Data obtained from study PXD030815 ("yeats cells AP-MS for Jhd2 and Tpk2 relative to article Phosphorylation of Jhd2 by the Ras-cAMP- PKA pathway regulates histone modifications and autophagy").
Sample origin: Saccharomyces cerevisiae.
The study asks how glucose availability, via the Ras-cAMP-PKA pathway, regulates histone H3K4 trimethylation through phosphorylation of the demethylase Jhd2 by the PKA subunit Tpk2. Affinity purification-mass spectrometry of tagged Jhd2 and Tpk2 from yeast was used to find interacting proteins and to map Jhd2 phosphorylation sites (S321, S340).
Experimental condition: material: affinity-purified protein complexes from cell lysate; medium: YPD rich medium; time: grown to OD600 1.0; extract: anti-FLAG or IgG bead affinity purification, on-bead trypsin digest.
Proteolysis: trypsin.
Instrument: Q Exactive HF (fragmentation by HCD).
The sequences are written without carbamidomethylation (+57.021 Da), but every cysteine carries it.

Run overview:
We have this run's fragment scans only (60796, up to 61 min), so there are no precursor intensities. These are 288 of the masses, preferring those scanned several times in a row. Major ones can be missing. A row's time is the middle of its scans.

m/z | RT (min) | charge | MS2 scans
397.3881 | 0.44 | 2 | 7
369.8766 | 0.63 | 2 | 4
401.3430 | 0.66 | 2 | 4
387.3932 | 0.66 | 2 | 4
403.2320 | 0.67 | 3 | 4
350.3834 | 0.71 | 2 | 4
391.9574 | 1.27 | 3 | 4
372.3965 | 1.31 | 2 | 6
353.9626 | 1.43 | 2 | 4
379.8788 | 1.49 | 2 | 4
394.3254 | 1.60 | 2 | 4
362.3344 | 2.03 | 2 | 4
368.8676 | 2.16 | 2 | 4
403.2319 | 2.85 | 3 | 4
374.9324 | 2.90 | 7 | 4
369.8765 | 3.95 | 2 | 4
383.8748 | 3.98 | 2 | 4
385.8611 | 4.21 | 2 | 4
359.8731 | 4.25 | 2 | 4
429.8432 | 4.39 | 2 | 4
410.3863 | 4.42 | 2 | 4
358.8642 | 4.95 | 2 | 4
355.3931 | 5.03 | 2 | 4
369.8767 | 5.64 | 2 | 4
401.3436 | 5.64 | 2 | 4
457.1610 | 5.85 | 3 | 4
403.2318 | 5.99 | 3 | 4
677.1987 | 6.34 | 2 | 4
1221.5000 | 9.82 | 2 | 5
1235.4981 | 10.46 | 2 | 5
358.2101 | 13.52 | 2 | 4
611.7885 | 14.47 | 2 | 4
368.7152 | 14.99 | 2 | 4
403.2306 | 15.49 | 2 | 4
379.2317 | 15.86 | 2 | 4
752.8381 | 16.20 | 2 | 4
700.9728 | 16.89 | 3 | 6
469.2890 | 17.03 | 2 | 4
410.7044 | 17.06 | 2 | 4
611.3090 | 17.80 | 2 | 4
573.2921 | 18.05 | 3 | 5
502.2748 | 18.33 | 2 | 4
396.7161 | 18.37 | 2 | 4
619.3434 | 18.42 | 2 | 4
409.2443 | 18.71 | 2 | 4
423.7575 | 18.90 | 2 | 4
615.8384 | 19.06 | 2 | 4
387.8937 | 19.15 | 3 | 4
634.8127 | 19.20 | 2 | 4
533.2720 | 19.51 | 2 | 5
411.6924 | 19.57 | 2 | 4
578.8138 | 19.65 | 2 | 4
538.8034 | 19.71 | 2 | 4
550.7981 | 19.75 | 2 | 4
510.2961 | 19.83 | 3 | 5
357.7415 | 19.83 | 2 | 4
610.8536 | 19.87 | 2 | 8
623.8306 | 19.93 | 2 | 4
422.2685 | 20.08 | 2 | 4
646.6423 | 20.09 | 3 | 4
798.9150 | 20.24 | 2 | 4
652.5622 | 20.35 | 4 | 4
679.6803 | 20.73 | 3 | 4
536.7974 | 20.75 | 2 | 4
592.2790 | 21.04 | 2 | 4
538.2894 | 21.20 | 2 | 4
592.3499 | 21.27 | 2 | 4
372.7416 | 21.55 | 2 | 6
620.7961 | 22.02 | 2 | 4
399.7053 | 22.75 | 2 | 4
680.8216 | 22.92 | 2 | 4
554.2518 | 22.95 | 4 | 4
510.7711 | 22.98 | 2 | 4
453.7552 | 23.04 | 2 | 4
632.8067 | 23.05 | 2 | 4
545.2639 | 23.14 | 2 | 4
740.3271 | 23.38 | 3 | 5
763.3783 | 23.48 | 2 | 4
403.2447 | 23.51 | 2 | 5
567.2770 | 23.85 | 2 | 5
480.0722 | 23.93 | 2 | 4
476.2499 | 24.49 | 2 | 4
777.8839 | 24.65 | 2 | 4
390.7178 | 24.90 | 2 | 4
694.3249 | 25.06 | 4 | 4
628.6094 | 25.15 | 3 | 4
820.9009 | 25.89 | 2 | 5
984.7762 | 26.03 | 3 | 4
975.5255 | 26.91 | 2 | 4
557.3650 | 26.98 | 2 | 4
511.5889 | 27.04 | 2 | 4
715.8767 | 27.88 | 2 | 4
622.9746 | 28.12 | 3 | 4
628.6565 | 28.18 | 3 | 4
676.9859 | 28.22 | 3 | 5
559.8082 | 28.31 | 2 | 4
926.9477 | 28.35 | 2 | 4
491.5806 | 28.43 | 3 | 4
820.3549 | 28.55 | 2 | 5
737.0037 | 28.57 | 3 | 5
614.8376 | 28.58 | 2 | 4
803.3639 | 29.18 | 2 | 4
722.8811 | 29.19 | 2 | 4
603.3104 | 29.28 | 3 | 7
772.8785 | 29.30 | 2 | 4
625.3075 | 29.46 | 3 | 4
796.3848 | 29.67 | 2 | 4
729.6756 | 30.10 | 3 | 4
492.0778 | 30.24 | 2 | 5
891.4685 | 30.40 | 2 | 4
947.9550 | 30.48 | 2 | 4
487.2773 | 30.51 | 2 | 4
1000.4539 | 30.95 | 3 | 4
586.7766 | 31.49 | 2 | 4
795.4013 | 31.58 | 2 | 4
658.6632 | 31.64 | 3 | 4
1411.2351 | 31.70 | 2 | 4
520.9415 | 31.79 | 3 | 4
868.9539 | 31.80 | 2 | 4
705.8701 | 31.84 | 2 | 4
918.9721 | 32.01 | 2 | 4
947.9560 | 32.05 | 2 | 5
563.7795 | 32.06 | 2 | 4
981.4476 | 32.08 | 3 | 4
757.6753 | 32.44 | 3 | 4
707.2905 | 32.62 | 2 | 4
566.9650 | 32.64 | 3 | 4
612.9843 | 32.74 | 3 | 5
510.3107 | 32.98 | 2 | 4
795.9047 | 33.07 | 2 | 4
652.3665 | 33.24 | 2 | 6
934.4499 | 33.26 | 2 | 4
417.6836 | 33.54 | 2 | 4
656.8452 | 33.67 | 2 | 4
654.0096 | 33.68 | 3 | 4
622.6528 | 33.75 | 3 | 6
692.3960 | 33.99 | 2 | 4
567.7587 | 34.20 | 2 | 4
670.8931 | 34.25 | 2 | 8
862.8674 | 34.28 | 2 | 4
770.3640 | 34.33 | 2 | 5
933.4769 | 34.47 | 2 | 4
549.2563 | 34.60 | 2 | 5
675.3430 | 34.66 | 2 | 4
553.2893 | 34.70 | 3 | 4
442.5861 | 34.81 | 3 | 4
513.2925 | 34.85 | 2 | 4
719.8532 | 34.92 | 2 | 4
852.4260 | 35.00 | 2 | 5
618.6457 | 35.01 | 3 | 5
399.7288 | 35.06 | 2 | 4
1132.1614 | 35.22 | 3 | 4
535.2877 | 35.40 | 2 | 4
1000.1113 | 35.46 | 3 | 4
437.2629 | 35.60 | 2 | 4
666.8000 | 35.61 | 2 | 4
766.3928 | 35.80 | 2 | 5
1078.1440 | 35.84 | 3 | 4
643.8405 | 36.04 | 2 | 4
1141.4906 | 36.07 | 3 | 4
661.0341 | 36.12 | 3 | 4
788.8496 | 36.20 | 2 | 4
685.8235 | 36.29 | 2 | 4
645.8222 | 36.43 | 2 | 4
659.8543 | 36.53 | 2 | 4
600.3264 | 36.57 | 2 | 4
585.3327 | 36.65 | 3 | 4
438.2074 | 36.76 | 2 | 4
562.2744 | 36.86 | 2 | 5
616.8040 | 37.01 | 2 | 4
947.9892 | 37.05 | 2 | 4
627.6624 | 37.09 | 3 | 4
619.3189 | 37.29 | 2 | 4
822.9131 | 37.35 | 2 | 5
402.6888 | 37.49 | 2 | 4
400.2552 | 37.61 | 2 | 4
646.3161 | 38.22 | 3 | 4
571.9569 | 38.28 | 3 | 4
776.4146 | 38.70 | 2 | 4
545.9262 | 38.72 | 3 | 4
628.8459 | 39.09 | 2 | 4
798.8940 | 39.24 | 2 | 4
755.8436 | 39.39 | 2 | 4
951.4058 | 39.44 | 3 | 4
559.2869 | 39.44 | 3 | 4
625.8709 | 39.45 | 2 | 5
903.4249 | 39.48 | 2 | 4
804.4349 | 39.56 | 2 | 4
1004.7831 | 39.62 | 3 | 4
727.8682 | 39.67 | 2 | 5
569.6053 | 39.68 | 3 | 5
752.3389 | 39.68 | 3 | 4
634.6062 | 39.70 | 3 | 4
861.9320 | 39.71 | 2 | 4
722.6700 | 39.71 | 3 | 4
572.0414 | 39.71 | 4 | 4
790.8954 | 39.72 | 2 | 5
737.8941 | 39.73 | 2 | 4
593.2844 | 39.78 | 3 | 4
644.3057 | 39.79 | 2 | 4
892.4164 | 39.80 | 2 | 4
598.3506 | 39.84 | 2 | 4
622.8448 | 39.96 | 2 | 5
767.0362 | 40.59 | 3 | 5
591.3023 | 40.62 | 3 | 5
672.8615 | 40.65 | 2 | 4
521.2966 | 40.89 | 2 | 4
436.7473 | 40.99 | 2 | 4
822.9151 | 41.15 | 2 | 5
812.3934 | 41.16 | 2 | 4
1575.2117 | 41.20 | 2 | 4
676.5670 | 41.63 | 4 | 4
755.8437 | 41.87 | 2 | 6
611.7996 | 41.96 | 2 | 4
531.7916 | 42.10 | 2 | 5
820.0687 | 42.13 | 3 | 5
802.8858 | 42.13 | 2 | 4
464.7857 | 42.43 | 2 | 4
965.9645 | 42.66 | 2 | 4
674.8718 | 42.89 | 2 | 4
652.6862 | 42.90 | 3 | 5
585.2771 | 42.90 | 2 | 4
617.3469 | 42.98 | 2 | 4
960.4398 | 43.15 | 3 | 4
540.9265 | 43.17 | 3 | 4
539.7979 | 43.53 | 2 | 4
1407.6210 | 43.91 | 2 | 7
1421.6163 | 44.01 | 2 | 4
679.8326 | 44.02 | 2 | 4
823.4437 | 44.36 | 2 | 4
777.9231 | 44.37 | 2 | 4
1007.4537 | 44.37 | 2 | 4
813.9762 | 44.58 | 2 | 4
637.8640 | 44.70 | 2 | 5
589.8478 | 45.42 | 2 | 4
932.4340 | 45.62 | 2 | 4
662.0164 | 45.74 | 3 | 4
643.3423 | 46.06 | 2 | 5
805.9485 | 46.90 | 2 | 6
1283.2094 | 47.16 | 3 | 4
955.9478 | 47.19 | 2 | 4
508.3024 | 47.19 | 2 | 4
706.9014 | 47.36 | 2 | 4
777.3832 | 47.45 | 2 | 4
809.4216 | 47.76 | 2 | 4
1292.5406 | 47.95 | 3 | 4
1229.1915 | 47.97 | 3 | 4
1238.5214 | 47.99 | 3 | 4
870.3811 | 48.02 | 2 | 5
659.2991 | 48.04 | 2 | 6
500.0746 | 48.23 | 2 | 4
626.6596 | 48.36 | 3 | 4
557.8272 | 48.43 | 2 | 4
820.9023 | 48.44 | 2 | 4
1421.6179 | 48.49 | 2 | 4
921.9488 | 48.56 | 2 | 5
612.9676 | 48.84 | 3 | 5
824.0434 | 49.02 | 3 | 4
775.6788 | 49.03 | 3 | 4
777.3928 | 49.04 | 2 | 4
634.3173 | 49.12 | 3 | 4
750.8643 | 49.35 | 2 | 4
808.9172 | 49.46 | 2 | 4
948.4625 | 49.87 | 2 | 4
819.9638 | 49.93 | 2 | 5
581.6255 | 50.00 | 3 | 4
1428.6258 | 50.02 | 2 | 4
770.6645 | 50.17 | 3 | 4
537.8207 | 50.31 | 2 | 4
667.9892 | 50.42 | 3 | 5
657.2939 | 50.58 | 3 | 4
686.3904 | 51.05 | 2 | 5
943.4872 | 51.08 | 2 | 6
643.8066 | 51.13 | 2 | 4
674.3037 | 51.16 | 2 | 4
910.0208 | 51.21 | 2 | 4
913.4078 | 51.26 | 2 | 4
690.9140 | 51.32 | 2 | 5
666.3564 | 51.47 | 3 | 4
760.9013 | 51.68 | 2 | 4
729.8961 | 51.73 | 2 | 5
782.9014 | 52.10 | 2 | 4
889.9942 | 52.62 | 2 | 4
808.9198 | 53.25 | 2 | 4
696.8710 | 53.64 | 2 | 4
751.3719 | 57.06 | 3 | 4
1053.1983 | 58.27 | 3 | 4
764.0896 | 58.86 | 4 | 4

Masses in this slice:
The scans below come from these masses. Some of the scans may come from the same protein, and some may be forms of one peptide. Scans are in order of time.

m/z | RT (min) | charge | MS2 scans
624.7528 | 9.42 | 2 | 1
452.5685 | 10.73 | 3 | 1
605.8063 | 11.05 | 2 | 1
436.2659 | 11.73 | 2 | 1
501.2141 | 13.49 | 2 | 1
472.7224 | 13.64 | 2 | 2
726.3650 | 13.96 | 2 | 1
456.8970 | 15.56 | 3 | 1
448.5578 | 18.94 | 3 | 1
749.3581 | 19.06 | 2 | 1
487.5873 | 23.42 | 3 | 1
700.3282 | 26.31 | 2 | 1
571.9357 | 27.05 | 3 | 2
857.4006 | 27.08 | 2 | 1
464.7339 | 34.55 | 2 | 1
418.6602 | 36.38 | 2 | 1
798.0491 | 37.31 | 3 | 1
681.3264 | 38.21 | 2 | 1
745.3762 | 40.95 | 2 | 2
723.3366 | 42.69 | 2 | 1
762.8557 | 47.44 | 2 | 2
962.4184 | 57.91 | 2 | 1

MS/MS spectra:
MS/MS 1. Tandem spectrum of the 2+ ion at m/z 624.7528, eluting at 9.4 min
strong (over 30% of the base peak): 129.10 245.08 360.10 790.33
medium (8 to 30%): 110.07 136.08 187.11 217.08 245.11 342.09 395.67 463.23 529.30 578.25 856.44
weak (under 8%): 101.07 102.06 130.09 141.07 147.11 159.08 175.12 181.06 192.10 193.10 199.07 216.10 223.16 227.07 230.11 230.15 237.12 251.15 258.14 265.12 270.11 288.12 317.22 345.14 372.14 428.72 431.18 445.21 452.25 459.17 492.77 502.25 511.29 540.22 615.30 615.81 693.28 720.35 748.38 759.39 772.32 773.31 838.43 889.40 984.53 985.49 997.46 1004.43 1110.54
Explained peaks:
  175.12 y1 +R
  463.23 y4 +SSN
  578.25 y5 +D
  693.28 y6 +D
  790.33 y7 +P
  395.67 y7²⁺
  889.40 y8 +V
  1004.43 y9 +D
  245.08 b2 +DE
  360.10 b3 +D
  459.17 b4 +V
  445.21 y4-H2O
  772.32 y7-H2O
  773.31 y7-NH3
  227.07 b2-H2O
  342.09 b3-H2O
  217.08 a2
  431.18 a4
  102.06 imm E
Call: DEDVPDDSSNR
Posterior probability: 99%
From: Zuotin (ZUO1, P32527)

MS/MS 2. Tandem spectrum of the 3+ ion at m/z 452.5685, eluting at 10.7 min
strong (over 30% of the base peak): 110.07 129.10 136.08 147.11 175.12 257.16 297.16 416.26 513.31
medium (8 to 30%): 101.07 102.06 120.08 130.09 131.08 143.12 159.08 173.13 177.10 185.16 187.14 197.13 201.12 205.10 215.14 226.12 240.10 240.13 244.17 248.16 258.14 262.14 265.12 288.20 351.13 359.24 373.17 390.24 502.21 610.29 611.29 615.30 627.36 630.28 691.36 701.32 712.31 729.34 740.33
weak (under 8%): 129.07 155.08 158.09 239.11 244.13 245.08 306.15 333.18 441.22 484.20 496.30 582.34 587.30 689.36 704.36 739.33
Explained peaks:
  175.12 y1 +R
  288.20 y2 +I
  359.24 y3 +A
  416.26 y4 +G
  513.31 y5 +P
  257.16 y5²⁺
  627.36 y6 +N
  258.14 b2 +KE
  373.17 b3 +D
  502.21 b4 +E
  615.30 b5 +L
  729.34 b6 +N
  158.09 y1-NH3
  240.13 b2-H2O
  484.20 b4-H2O
  712.31 b6-NH3
  587.30 a5
  226.12 int. PGA
  102.06 imm E
Call: KEDELNNPGAIR
Posterior probability: 99%
From: Ubiquitin carboxyl-terminal hydrolase 12 (UBP12, P39538)

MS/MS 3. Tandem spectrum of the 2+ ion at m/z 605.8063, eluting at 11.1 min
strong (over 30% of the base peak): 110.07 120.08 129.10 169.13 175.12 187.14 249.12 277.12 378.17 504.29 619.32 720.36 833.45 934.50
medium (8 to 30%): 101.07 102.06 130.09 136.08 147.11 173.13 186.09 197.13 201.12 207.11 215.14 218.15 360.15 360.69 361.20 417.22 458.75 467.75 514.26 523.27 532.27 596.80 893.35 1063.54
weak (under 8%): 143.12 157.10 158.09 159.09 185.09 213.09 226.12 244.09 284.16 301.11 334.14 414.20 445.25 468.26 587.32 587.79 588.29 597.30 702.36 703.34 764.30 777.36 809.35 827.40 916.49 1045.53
Explained peaks:
  175.12 y1 +R
  504.29 y4 +SNK
  619.32 y5 +D
  720.36 y6 +T
  360.69 y6²⁺
  833.45 y7 +L
  934.50 y8 +T
  467.75 y8²⁺
  1063.54 y9 +E
  532.27 y9²⁺
  277.12 b2 +FE
  378.17 b3 +T
  158.09 y1-NH3
  702.36 y6-H2O
  703.34 y6-NH3
  916.49 y8-H2O
  458.75 y8-H2O²⁺
  1045.53 y9-H2O
  523.27 y9-H2O²⁺
  360.15 b3-H2O
  249.12 a2
  596.80 parent-H2O²⁺
  597.30 parent-NH3²⁺
  187.14 int. TL-CO
  197.13 int. TL-H2O
  215.14 int. TL
  102.06 imm E
  120.08 imm F
Call: FETLTDSNKR
Posterior probability: 99%
From: Zuotin (ZUO1, P32527)

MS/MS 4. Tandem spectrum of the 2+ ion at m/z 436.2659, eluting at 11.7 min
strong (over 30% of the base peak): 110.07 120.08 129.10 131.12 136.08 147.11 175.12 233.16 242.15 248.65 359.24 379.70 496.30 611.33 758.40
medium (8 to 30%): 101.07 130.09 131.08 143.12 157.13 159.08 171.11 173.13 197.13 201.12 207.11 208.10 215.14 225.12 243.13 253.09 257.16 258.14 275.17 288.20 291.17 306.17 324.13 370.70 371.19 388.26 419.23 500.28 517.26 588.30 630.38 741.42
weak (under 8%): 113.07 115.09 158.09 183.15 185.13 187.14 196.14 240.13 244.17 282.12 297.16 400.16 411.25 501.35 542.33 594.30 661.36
Explained peaks:
  147.11 y1 +K
  275.17 y2 +Q
  388.26 y3 +I
  630.38 y5 +EI
  242.15 b2 +LQ
  371.19 b3 +E
  129.10 y1-H2O
  130.09 y1-NH3
  257.16 y2-H2O
  258.14 y2-NH3
  741.42 y6-NH3
  225.12 b2-NH3
  101.07 imm Q
Call: LQEIIQK
Posterior probability: 99%
From: Ubiquitin carboxyl-terminal hydrolase 12 (UBP12, P39538)

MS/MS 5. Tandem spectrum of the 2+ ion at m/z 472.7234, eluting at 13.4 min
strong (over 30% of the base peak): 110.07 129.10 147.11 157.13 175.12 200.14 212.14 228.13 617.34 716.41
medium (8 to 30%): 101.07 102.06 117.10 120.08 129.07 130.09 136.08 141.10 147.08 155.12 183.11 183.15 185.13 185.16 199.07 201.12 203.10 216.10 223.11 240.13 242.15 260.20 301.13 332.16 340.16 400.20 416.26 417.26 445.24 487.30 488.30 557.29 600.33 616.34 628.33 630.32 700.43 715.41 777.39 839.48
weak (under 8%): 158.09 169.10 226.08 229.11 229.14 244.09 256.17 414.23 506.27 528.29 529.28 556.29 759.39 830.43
Explained peaks:
  147.11 y1 +K
  260.20 y2 +L
  506.27 y4 +MD
  129.10 y1-H2O
  130.09 y1-NH3
  147.08 a2
  136.08 imm Y
Call: SSTYMDLK
Posterior probability: 90%
From: Ubiquitin carboxyl-terminal hydrolase 12 (UBP12, P39538)

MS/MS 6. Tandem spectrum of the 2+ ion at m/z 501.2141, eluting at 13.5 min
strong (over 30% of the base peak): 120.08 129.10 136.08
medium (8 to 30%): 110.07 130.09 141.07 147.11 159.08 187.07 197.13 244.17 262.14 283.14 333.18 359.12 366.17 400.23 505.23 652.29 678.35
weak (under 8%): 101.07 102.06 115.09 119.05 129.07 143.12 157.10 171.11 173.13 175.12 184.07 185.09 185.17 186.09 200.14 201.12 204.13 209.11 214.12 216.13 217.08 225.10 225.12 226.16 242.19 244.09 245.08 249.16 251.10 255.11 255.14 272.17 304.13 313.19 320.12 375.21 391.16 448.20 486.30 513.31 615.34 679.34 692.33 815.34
Explained peaks:
  147.11 y1 +K
  262.14 y2 +D
  333.18 y3 +A
  448.20 y4 +D
  505.23 y5 +G
  652.29 y6 +F
  187.07 b2 +AD
  129.10 y1-H2O
  130.09 y1-NH3
  159.08 a2
  244.09 int. GDA
  320.12 int. FGD
  359.12 int. GDAD
  391.16 int. FGDA
  120.08 imm F
  136.08 imm Y
Call: ADYFGDADK
Posterior probability: 99%
From: Zuotin (ZUO1, P32527)

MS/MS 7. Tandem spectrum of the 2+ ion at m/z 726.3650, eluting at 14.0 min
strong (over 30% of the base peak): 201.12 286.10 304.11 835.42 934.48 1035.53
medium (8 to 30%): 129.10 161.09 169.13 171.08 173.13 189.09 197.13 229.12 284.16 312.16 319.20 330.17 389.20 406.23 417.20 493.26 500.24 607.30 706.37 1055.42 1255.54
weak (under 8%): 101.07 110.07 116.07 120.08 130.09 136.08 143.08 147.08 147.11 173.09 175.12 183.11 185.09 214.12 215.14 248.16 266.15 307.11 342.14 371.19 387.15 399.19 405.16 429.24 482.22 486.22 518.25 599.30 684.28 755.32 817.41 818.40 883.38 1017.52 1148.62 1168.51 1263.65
Explained peaks:
  147.11 y1 +K
  248.16 y2 +T
  319.20 y3 +A
  406.23 y4 +S
  493.26 y5 +S
  607.30 y6 +N
  706.37 y7 +V
  835.42 y8 +E
  934.48 y9 +V
  1035.53 y10 +T
  1148.62 y11 +I
  1263.65 y12 +D
  189.09 b2 +TS
  304.11 b3 +D
  417.20 b4 +I
  518.25 b5 +T
  129.10 y1-H2O
  130.09 y1-NH3
  389.20 y4-NH3
  817.41 y8-H2O
  1017.52 y10-H2O
  171.08 b2-H2O
  286.10 b3-H2O
  399.19 b4-H2O
  500.24 b5-H2O
  599.30 b6-H2O
  161.09 a2
  173.09 int. AT
  173.13 int. TV-CO
  183.11 int. TV-H2O
  197.13 int. IT-H2O
  201.12 int. TV
  214.12 int. VN
  215.14 int. IT
  229.12 int. DI
  312.16 int. DIT-H2O
  330.17 int. DIT
  429.24 int. DITV
Call: TSDITVEVNSSATK
Posterior probability: 99%
From: Zuotin (ZUO1, P32527)

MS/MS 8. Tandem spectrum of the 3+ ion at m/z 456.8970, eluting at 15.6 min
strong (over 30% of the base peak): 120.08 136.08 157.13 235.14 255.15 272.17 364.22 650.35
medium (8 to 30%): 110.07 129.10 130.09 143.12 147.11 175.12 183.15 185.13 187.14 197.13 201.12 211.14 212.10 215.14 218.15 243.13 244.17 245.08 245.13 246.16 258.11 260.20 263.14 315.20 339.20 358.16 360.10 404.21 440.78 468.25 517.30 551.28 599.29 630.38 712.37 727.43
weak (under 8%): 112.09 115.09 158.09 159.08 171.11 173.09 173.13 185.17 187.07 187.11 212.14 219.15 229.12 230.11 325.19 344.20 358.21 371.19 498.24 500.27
Explained peaks:
  175.12 y1 +R
  246.16 y2 +A
  498.24 y4 +HD
  599.29 y5 +T
  712.37 y6 +L
  185.13 b2 +LA
  158.09 y1-NH3
  157.13 a2
  110.07 imm H
  112.09 imm R-NH3
Call: LADEDLLTHDAR
Posterior probability: 90%
From: Zuotin (ZUO1, P32527)

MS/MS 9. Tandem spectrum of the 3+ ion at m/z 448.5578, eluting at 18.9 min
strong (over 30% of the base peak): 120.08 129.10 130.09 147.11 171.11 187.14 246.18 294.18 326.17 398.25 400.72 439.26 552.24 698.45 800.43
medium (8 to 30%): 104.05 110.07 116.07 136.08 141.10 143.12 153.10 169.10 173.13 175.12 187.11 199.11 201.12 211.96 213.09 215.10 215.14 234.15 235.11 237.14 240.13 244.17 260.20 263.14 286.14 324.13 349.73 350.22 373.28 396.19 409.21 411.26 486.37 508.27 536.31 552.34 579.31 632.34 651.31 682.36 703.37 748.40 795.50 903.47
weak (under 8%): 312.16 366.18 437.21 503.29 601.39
Explained peaks:
  147.11 y1 +K
  294.18 y2 +F
  409.21 y3 +D
  508.27 y4 +V
  579.31 y5 +A
  324.13 b3 +ADH
  437.21 b4 +L
  552.24 b5 +D
  651.31 b6 +V
  129.10 y1-H2O
  130.09 y1-NH3
  286.14 int. AVD
  366.18 int. DHL
  110.07 imm H
  120.08 imm F
Call: ADHLDVNAVDFK
Posterior probability: 99%
From: Ubiquitin carboxyl-terminal hydrolase 12 (UBP12, P39538)
Probably mixed in: TPPDILIK (2+), giving b2 199.11, y2 260.20, y3 373.28, y4 486.37, y6 698.45, y7 795.50

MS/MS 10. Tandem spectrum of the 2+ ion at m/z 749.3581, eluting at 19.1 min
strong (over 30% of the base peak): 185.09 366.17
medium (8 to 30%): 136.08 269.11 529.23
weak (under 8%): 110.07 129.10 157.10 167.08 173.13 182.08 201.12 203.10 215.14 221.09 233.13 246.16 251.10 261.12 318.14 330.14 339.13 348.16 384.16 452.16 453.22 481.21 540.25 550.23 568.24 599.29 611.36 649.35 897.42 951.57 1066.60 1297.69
Explained peaks:
  246.16 y2 +AR
  599.29 y5 +THD
  481.21 y4-NH3
  215.14 a2
  110.07 imm H
Call: ELADEDLLTHDAR
Posterior probability: 40%
From: Zuotin (ZUO1, P32527), if the peptide is right

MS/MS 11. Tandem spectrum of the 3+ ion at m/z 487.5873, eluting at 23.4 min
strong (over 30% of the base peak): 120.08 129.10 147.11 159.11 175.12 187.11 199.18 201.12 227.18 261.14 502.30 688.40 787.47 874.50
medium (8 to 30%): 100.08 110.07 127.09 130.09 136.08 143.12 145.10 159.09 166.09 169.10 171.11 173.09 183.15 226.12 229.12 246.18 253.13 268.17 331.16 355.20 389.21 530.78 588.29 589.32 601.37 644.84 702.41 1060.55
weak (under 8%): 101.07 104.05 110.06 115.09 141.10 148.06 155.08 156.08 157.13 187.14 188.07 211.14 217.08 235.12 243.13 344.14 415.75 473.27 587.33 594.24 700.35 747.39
Explained peaks:
  147.11 y1 +K
  246.18 y2 +V
  589.32 y5 +EDV
  702.41 y6 +L
  415.75 y7²⁺ +K
  473.27 y8²⁺ +D
  1060.55 y9 +D
  530.78 y9²⁺
  587.33 y10²⁺ +I
  644.84 y11²⁺ +D
  173.09 b2 +AT
  129.10 y1-H2O
  130.09 y1-NH3
  155.08 b2-H2O
  145.10 a2
Call: ATDIDDKLEDVVK
Posterior probability: 99%
From: Ubiquitin carboxyl-terminal hydrolase 12 (UBP12, P39538)

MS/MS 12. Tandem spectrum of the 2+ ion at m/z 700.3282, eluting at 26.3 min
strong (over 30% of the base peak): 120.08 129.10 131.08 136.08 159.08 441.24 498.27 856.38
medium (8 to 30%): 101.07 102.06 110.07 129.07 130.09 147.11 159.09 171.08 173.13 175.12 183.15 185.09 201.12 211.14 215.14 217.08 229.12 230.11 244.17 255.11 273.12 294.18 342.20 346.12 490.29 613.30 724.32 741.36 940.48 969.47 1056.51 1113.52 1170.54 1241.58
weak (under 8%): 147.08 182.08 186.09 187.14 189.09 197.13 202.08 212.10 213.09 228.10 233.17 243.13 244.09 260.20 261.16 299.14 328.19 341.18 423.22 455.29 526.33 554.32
Explained peaks:
  147.11 y1 +K
  294.18 y2 +F
  498.27 y4 +GF
  613.30 y5 +D
  741.36 y6 +Q
  856.38 y7 +D
  969.47 y8 +L
  1056.51 y9 +S
  1113.52 y10 +G
  1170.54 y11 +G
  1241.58 y12 +A
  159.08 b2 +SA
  230.11 b3 +A
  129.10 y1-H2O
  130.09 y1-NH3
  212.10 b3-H2O
  131.08 a2
  129.07 int. AG
  173.13 int. SL-CO
  186.09 int. AGG
  201.12 int. SL
  202.08 int. GGS
  229.12 int. LD
  244.09 int. DQ
  273.12 int. AGGS
  101.07 imm Q
  120.08 imm F
Call: SAAGGSLDQDGFFK
Posterior probability: 99%
From: Zuotin (ZUO1, P32527)

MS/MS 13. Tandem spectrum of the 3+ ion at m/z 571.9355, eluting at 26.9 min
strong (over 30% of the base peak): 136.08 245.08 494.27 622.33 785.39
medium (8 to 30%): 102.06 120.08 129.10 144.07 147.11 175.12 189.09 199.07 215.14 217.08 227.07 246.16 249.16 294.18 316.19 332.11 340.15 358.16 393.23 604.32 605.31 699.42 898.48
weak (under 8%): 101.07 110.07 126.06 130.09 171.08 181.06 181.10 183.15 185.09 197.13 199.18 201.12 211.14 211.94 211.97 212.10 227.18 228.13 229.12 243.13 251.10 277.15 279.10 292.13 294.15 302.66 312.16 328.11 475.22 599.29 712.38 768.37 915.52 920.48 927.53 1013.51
Against scan 8, the neutral mass is about 345.12 Da heavier. The peaks in common include that scan's y1, y2, y5 and y6.
Explained peaks:
  175.12 y1 +R
  246.16 y2 +A
  181.10 y3²⁺ +D
  599.29 y5 +TH
  712.38 y6 +L
  217.08 b2 +DT
  199.07 b2-H2O
  328.11 b3-H2O
  189.09 a2
  102.06 imm E
  110.07 imm H
Call: DTELADEDLLTHDAR
Posterior probability: 80%
From: Zuotin (ZUO1, P32527), if the peptide is right

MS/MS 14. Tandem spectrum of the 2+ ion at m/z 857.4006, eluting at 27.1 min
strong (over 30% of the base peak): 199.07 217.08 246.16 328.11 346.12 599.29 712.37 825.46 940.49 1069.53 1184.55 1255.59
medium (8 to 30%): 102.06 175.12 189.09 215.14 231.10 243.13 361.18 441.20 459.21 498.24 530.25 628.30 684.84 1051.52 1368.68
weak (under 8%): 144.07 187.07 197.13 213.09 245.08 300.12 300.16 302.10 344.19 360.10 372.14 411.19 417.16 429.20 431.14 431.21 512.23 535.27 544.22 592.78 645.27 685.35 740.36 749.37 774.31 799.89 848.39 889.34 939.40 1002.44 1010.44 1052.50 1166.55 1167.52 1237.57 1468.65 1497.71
Compared with scan 8, this peptide measures about 345.12 Da heavier. Recurring here: that scan's y1, y2, y4, y5 and y6. Shifted by that mass: scan 8's b2 to 530.25 (b5 here).
Explained peaks:
  175.12 y1 +R
  246.16 y2 +A
  361.18 y3 +D
  498.24 y4 +H
  599.29 y5 +T
  712.37 y6 +L
  825.46 y7 +L
  940.49 y8 +D
  1069.53 y9 +E
  535.27 y9²⁺
  1184.55 y10 +D
  592.78 y10²⁺
  1255.59 y11 +A
  628.30 y11²⁺
  1368.68 y12 +L
  684.84 y12²⁺
  1497.71 y13 +E
  749.37 y13²⁺
  799.89 y14²⁺ +T
  217.08 b2 +DT
  346.12 b3 +E
  459.21 b4 +L
  530.25 b5 +A
  645.27 b6 +D
  774.31 b7 +E
  889.34 b8 +D
  1468.65 b13
  1051.52 y9-H2O
  1052.50 y9-NH3
  1166.55 y10-H2O
  1167.52 y10-NH3
  740.36 y13-H2O²⁺
  199.07 b2-H2O
  328.11 b3-H2O
  441.20 b4-H2O
  512.23 b5-H2O
  189.09 a2
  431.21 a4
  848.39 parent-H2O²⁺
  187.07 int. AD
  197.13 int. LT-H2O
  213.09 int. TE-H2O
  215.14 int. LT
  231.10 int. TE
  243.13 int. EL
  245.08 int. DE
  300.16 int. LAD
  360.10 int. DED
  429.20 int. ELAD
  431.14 int. ADED
  102.06 imm E
Call: DTELADEDLLTHDAR
Posterior probability: 99%
From: Zuotin (ZUO1, P32527)

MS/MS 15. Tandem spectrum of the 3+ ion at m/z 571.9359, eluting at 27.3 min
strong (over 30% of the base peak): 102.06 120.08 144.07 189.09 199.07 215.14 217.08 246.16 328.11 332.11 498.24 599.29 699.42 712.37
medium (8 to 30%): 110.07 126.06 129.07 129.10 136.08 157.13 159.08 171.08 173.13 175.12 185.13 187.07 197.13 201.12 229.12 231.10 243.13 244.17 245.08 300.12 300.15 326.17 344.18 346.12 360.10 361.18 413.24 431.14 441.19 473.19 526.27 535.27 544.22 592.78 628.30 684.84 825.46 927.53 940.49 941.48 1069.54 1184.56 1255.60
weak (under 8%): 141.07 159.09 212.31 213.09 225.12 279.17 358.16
The same neutral mass as scan 14, at another charge and at about the same time. Recurring here: scan 14's y8, y9, y9²⁺, y10, y10²⁺, y11, y11²⁺ and y12²⁺.
Explained peaks:
  175.12 y1 +R
  246.16 y2 +A
  361.18 y3 +D
  498.24 y4 +H
  599.29 y5 +T
  300.15 y5²⁺
  712.37 y6 +L
  825.46 y7 +L
  413.24 y7²⁺
  940.49 y8 +D
  1069.54 y9 +E
  535.27 y9²⁺
  1184.56 y10 +D
  592.78 y10²⁺
  1255.60 y11 +A
  628.30 y11²⁺
  684.84 y12²⁺ +L
  217.08 b2 +DT
  346.12 b3 +E
  199.07 b2-H2O
  328.11 b3-H2O
  441.19 b4-H2O
  189.09 a2
  157.13 int. LA-CO
  159.08 int. AD-CO
  185.13 int. LA
  187.07 int. AD
  197.13 int. LT-H2O
  201.12 int. DL-CO
  213.09 int. TE-H2O
  215.14 int. LT
  225.12 int. EL-H2O
  229.12 int. DL
  231.10 int. TE
  243.13 int. EL
  245.08 int. DE
  326.17 int. TEL-H2O
  344.18 int. TEL
  358.16 int. EDL
  360.10 int. DED
  431.14 int. ADED
  473.19 int. DEDL
  102.06 imm E
  110.07 imm H
Call: DTELADEDLLTHDAR
Posterior probability: 99%
From: Zuotin (ZUO1, P32527)

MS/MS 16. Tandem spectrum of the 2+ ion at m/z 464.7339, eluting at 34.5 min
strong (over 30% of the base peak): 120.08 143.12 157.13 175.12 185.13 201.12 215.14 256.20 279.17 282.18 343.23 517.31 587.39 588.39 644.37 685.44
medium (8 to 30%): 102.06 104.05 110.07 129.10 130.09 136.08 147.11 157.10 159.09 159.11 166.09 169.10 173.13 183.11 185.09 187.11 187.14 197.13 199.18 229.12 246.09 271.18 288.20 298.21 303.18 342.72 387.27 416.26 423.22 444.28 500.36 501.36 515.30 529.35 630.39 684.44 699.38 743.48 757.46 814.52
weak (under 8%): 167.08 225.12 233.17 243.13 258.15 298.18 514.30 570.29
Explained peaks:
  147.11 y1 +K
  423.22 y3 +FE
  570.29 y4 +F
  246.09 b2 +MN
  129.10 y1-H2O
  130.09 y1-NH3
  258.15 y2-H2O
  102.06 imm E
  104.05 imm M
  120.08 imm F
Call: MNLFFEK
Posterior probability: 55%
From: Ubiquitin carboxyl-terminal hydrolase 12 (UBP12, P39538), if the peptide is right

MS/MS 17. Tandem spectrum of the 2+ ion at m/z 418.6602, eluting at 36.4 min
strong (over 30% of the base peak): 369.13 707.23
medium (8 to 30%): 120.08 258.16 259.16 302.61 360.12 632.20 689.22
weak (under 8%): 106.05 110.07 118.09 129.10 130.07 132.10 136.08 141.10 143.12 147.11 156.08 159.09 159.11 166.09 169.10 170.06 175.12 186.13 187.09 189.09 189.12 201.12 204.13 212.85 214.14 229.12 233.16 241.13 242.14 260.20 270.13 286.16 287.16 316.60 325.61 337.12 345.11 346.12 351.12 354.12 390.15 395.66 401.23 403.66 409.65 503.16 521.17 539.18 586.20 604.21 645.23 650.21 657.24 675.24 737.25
Explained peaks:
  118.09 y1 +V
  346.12 b3 +TDE
  604.21 b5 +EE
  586.20 b5-H2O
  189.09 a2
  409.65 parent-H2O²⁺
Call: TDEEEDV
Posterior probability: 45%
From: Ubiquitin carboxyl-terminal hydrolase 12 (UBP12, P39538), if the peptide is right

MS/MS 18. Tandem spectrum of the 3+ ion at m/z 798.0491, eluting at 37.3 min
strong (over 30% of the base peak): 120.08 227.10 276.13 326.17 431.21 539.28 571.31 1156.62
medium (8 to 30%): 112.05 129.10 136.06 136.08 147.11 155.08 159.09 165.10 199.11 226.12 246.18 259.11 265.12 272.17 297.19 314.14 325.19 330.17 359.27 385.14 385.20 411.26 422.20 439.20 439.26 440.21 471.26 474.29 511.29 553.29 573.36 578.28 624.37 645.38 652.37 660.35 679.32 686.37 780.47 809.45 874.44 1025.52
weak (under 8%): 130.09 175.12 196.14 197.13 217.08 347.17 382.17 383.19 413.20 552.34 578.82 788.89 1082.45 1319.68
Explained peaks:
  147.11 y1 +K
  246.18 y2 +V
  645.38 y5 +WNV
  874.44 y7 +ND
  679.32 y12²⁺
  129.10 y1-H2O
  130.09 y1-NH3
  265.12 a2
  136.08 imm Y
  159.09 imm W
Call: EYTEKPSLSPGDDVNDWNVVK
Posterior probability: 90%
From: Ubiquitin carboxyl-terminal hydrolase 12 (UBP12, P39538)

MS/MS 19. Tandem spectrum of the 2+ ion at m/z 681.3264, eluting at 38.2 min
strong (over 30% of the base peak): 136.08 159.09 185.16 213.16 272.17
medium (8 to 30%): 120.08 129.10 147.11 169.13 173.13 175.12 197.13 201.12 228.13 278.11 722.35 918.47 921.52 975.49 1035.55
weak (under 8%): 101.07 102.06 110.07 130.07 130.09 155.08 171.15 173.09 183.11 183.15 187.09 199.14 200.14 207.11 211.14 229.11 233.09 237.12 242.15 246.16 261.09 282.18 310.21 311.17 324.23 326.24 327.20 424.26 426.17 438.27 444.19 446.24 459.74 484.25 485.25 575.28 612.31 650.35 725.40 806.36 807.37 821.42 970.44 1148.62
Explained peaks:
  175.12 y1 +R
  246.16 y2 +A
  446.24 y4 +AE
  575.28 y5 +E
  722.35 y6 +F
  821.42 y7 +V
  918.47 y8 +P
  459.74 y8²⁺
  975.49 y9 +G
  444.19 b4
  426.17 b4-H2O
  102.06 a1
  173.09 a2
  120.08 imm F
  159.09 imm W
Call: EAWGPVFEAEAR
Posterior probability: 99%
From: Zuotin (ZUO1, P32527)

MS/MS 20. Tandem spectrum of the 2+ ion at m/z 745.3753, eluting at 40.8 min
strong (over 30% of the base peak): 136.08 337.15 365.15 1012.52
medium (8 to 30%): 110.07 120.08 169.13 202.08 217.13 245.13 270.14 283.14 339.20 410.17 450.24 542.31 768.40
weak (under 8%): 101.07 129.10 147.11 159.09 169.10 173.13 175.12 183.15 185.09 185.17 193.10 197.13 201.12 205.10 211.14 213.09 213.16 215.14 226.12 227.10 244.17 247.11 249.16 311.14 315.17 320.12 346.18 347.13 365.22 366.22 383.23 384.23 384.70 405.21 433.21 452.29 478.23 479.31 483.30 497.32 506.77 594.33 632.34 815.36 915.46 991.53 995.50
Explained peaks:
  175.12 y1 +R
  346.18 y3 +GN
  542.31 y5 +PV
  768.40 y7 +PE
  384.70 y7²⁺
  915.46 y8 +F
  1012.52 y9 +P
  506.77 y9²⁺
  202.08 b3 +SGG
  365.15 b4 +Y
  478.23 b5 +I
  995.50 y9-NH3
  347.13 b4-H2O
  337.15 a4
  450.24 a5
  169.13 int. PV-CO
  183.15 int. IP-CO
  197.13 int. PV
  211.14 int. IP
  217.13 int. PF-CO
  227.10 int. PE
  245.13 int. PF
  120.08 imm F
  136.08 imm Y
Call: SGGYIPFPEPVGNR
Posterior probability: 99%
From: Ubiquitin carboxyl-terminal hydrolase 12 (UBP12, P39538)

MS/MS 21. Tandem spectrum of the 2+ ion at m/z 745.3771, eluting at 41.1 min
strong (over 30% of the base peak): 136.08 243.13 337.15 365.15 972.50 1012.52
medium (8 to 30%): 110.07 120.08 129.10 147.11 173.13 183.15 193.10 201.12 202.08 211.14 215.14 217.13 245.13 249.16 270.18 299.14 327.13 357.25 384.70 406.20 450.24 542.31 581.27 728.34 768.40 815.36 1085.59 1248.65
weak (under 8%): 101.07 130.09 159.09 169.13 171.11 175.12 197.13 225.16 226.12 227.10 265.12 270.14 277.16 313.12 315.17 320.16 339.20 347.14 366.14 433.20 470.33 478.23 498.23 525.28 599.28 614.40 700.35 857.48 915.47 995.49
The same precursor as scan 20 and at about the same time. Shared peaks include scan 20's b4, b5, y1, y5, y7, y7²⁺, y8 and y9.
Explained peaks:
  175.12 y1 +R
  542.31 y5
  768.40 y7 +PE
  384.70 y7²⁺
  915.47 y8 +F
  1012.52 y9 +P
  202.08 b3 +SGG
  365.15 b4 +Y
  478.23 b5 +I
  525.28 y5-NH3
  995.49 y9-NH3
  347.14 b4-H2O
  337.15 a4
  450.24 a5
  120.08 imm F
  136.08 imm Y
Call: SGGYIPFPEPVGNR
Posterior probability: 99%
From: Ubiquitin carboxyl-terminal hydrolase 12 (UBP12, P39538)

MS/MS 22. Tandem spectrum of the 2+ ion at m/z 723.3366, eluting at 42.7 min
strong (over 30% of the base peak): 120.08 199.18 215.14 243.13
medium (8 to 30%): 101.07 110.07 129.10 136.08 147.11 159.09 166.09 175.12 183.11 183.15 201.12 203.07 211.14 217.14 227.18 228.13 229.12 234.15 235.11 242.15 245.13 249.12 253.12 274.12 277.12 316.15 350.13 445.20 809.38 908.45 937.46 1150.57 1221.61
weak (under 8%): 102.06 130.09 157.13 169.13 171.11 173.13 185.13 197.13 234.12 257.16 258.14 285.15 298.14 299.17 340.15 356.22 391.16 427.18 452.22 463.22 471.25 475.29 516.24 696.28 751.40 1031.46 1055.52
Explained peaks:
  175.12 y1 +R
  452.22 y3 +YN
  696.28 y5 +ED
  809.38 y6 +L
  908.45 y7 +V
  1055.52 y8 +F
  277.12 b2 +FE
  391.16 b3 +N
  249.12 a2
  102.06 imm E
  120.08 imm F
  136.08 imm Y
Call: FENFVLEDYNR
Posterior probability: 90%
From: Ubiquitin carboxyl-terminal hydrolase 12 (UBP12, P39538)

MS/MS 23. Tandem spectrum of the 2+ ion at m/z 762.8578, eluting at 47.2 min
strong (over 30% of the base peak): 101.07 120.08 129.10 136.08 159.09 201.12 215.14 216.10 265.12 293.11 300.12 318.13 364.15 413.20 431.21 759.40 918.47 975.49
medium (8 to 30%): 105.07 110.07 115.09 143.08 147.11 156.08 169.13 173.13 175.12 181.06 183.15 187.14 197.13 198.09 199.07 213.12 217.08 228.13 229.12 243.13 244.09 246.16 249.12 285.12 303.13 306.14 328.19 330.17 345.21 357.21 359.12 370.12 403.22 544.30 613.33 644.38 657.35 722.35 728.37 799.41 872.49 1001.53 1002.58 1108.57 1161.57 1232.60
Compared with scan 19, the neutral mass is about 163.06 Da heavier. Shared peaks include scan 19's y1, y2, y6, y8 and y9.
Explained peaks:
  175.12 y1 +R
  246.16 y2 +A
  722.35 y6
  918.47 y8 +PV
  975.49 y9 +G
  1161.57 y10 +W
  1232.60 y11 +A
  293.11 b2 +YE
  364.15 b3 +A
  265.12 a2
  120.08 imm F
  136.08 imm Y
  159.09 imm W
Call: YEAWGPVFEAEAR
Posterior probability: 99%
From: Zuotin (ZUO1, P32527)

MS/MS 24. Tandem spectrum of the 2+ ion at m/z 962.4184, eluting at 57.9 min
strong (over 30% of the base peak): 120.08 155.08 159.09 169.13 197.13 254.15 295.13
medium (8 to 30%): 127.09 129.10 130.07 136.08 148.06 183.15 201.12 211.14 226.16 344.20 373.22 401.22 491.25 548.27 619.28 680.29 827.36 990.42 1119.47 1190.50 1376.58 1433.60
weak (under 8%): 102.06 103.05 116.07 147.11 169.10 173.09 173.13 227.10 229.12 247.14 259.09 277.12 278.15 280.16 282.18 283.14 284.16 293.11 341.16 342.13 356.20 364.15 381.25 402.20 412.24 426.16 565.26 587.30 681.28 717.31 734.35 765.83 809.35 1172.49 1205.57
Explained peaks:
  148.06 y1 +E
  295.13 y2 +F
  491.25 y4 +PV
  548.27 y5 +G
  734.35 y6 +W
  402.20 b4
  565.26 b5 +Y
  680.29 b6 +D
  827.36 b7 +F
  990.42 b8 +Y
  1119.47 b9 +E
  1190.50 b10 +A
  1376.58 b11 +W
  1433.60 b12 +G
  717.31 b12²⁺
  765.83 b13²⁺ +P
  277.12 y2-H2O
  169.10 b2-NH3
  809.35 b7-H2O
  1172.49 b10-H2O
  127.09 int. GP-CO
  155.08 int. GP
  169.13 int. PV-CO
  197.13 int. PV
  247.14 int. VF
  254.15 int. GPV
  293.11 int. YE
  344.20 int. PVF
  364.15 int. YEA
  401.22 int. GPVF
  426.16 int. YDF
  102.06 imm E
  120.08 imm F
  136.08 imm Y
  159.09 imm W
Call: KGTDYDFYEAWGPVFE
Posterior probability: 90%
From: Zuotin (ZUO1, P32527)

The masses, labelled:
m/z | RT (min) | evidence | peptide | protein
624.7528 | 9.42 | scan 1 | DEDVPDDSSNR | ZUO1
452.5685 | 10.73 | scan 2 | KEDELNNPGAIR | UBP12
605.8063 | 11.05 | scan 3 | FETLTDSNKR | ZUO1
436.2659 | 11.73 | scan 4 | LQEIIQK | UBP12
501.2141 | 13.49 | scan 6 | ADYFGDADK | ZUO1
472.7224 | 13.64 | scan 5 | SSTYMDLK | UBP12
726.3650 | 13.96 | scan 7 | TSDITVEVNSSATK | ZUO1
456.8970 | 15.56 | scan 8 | LADEDLLTHDAR | ZUO1
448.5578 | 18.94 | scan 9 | ADHLDVNAVDFK | UBP12
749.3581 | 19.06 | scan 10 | ELADEDLLTHDAR (only a guess) | ZUO1, if the peptide is right
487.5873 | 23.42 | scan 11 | ATDIDDKLEDVVK | UBP12
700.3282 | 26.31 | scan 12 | SAAGGSLDQDGFFK | ZUO1
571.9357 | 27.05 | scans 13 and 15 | DTELADEDLLTHDAR | ZUO1
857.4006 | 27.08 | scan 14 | DTELADEDLLTHDAR | ZUO1
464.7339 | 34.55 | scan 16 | MNLFFEK (uncertain) | UBP12, if the peptide is right
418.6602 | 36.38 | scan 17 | TDEEEDV (only a guess) | UBP12, if the peptide is right
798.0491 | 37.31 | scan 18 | EYTEKPSLSPGDDVNDWNVVK | UBP12
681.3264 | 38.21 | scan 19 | EAWGPVFEAEAR | ZUO1
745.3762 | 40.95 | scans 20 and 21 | SGGYIPFPEPVGNR | UBP12
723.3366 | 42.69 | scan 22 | FENFVLEDYNR | UBP12
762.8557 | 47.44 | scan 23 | YEAWGPVFEAEAR | ZUO1
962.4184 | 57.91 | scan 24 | KGTDYDFYEAWGPVFE | ZUO1

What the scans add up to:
- Scans 1, 3, 6, 7, 8, 12, 14, 15, 19, 23 and 24: 10 peptides of Zuotin (ZUO1, P32527). These scans cover residues 8-21, 77-91, 133-146, 152-161, 178-197, 237-247 and 365-373 of its 433 residues. Scans 10 and 13 may belong here too.
- Scans 2, 4, 5, 9, 11, 18, 20, 21 and 22: 8 peptides of Ubiquitin carboxyl-terminal hydrolase 12 (UBP12, P39538). These scans cover residues 157-167, 264-275, 484-504, 585-592, 683-694, 705-718, 794-806 and 1122-1128 of its 1254 residues. Scans 16 and 17 may belong here too.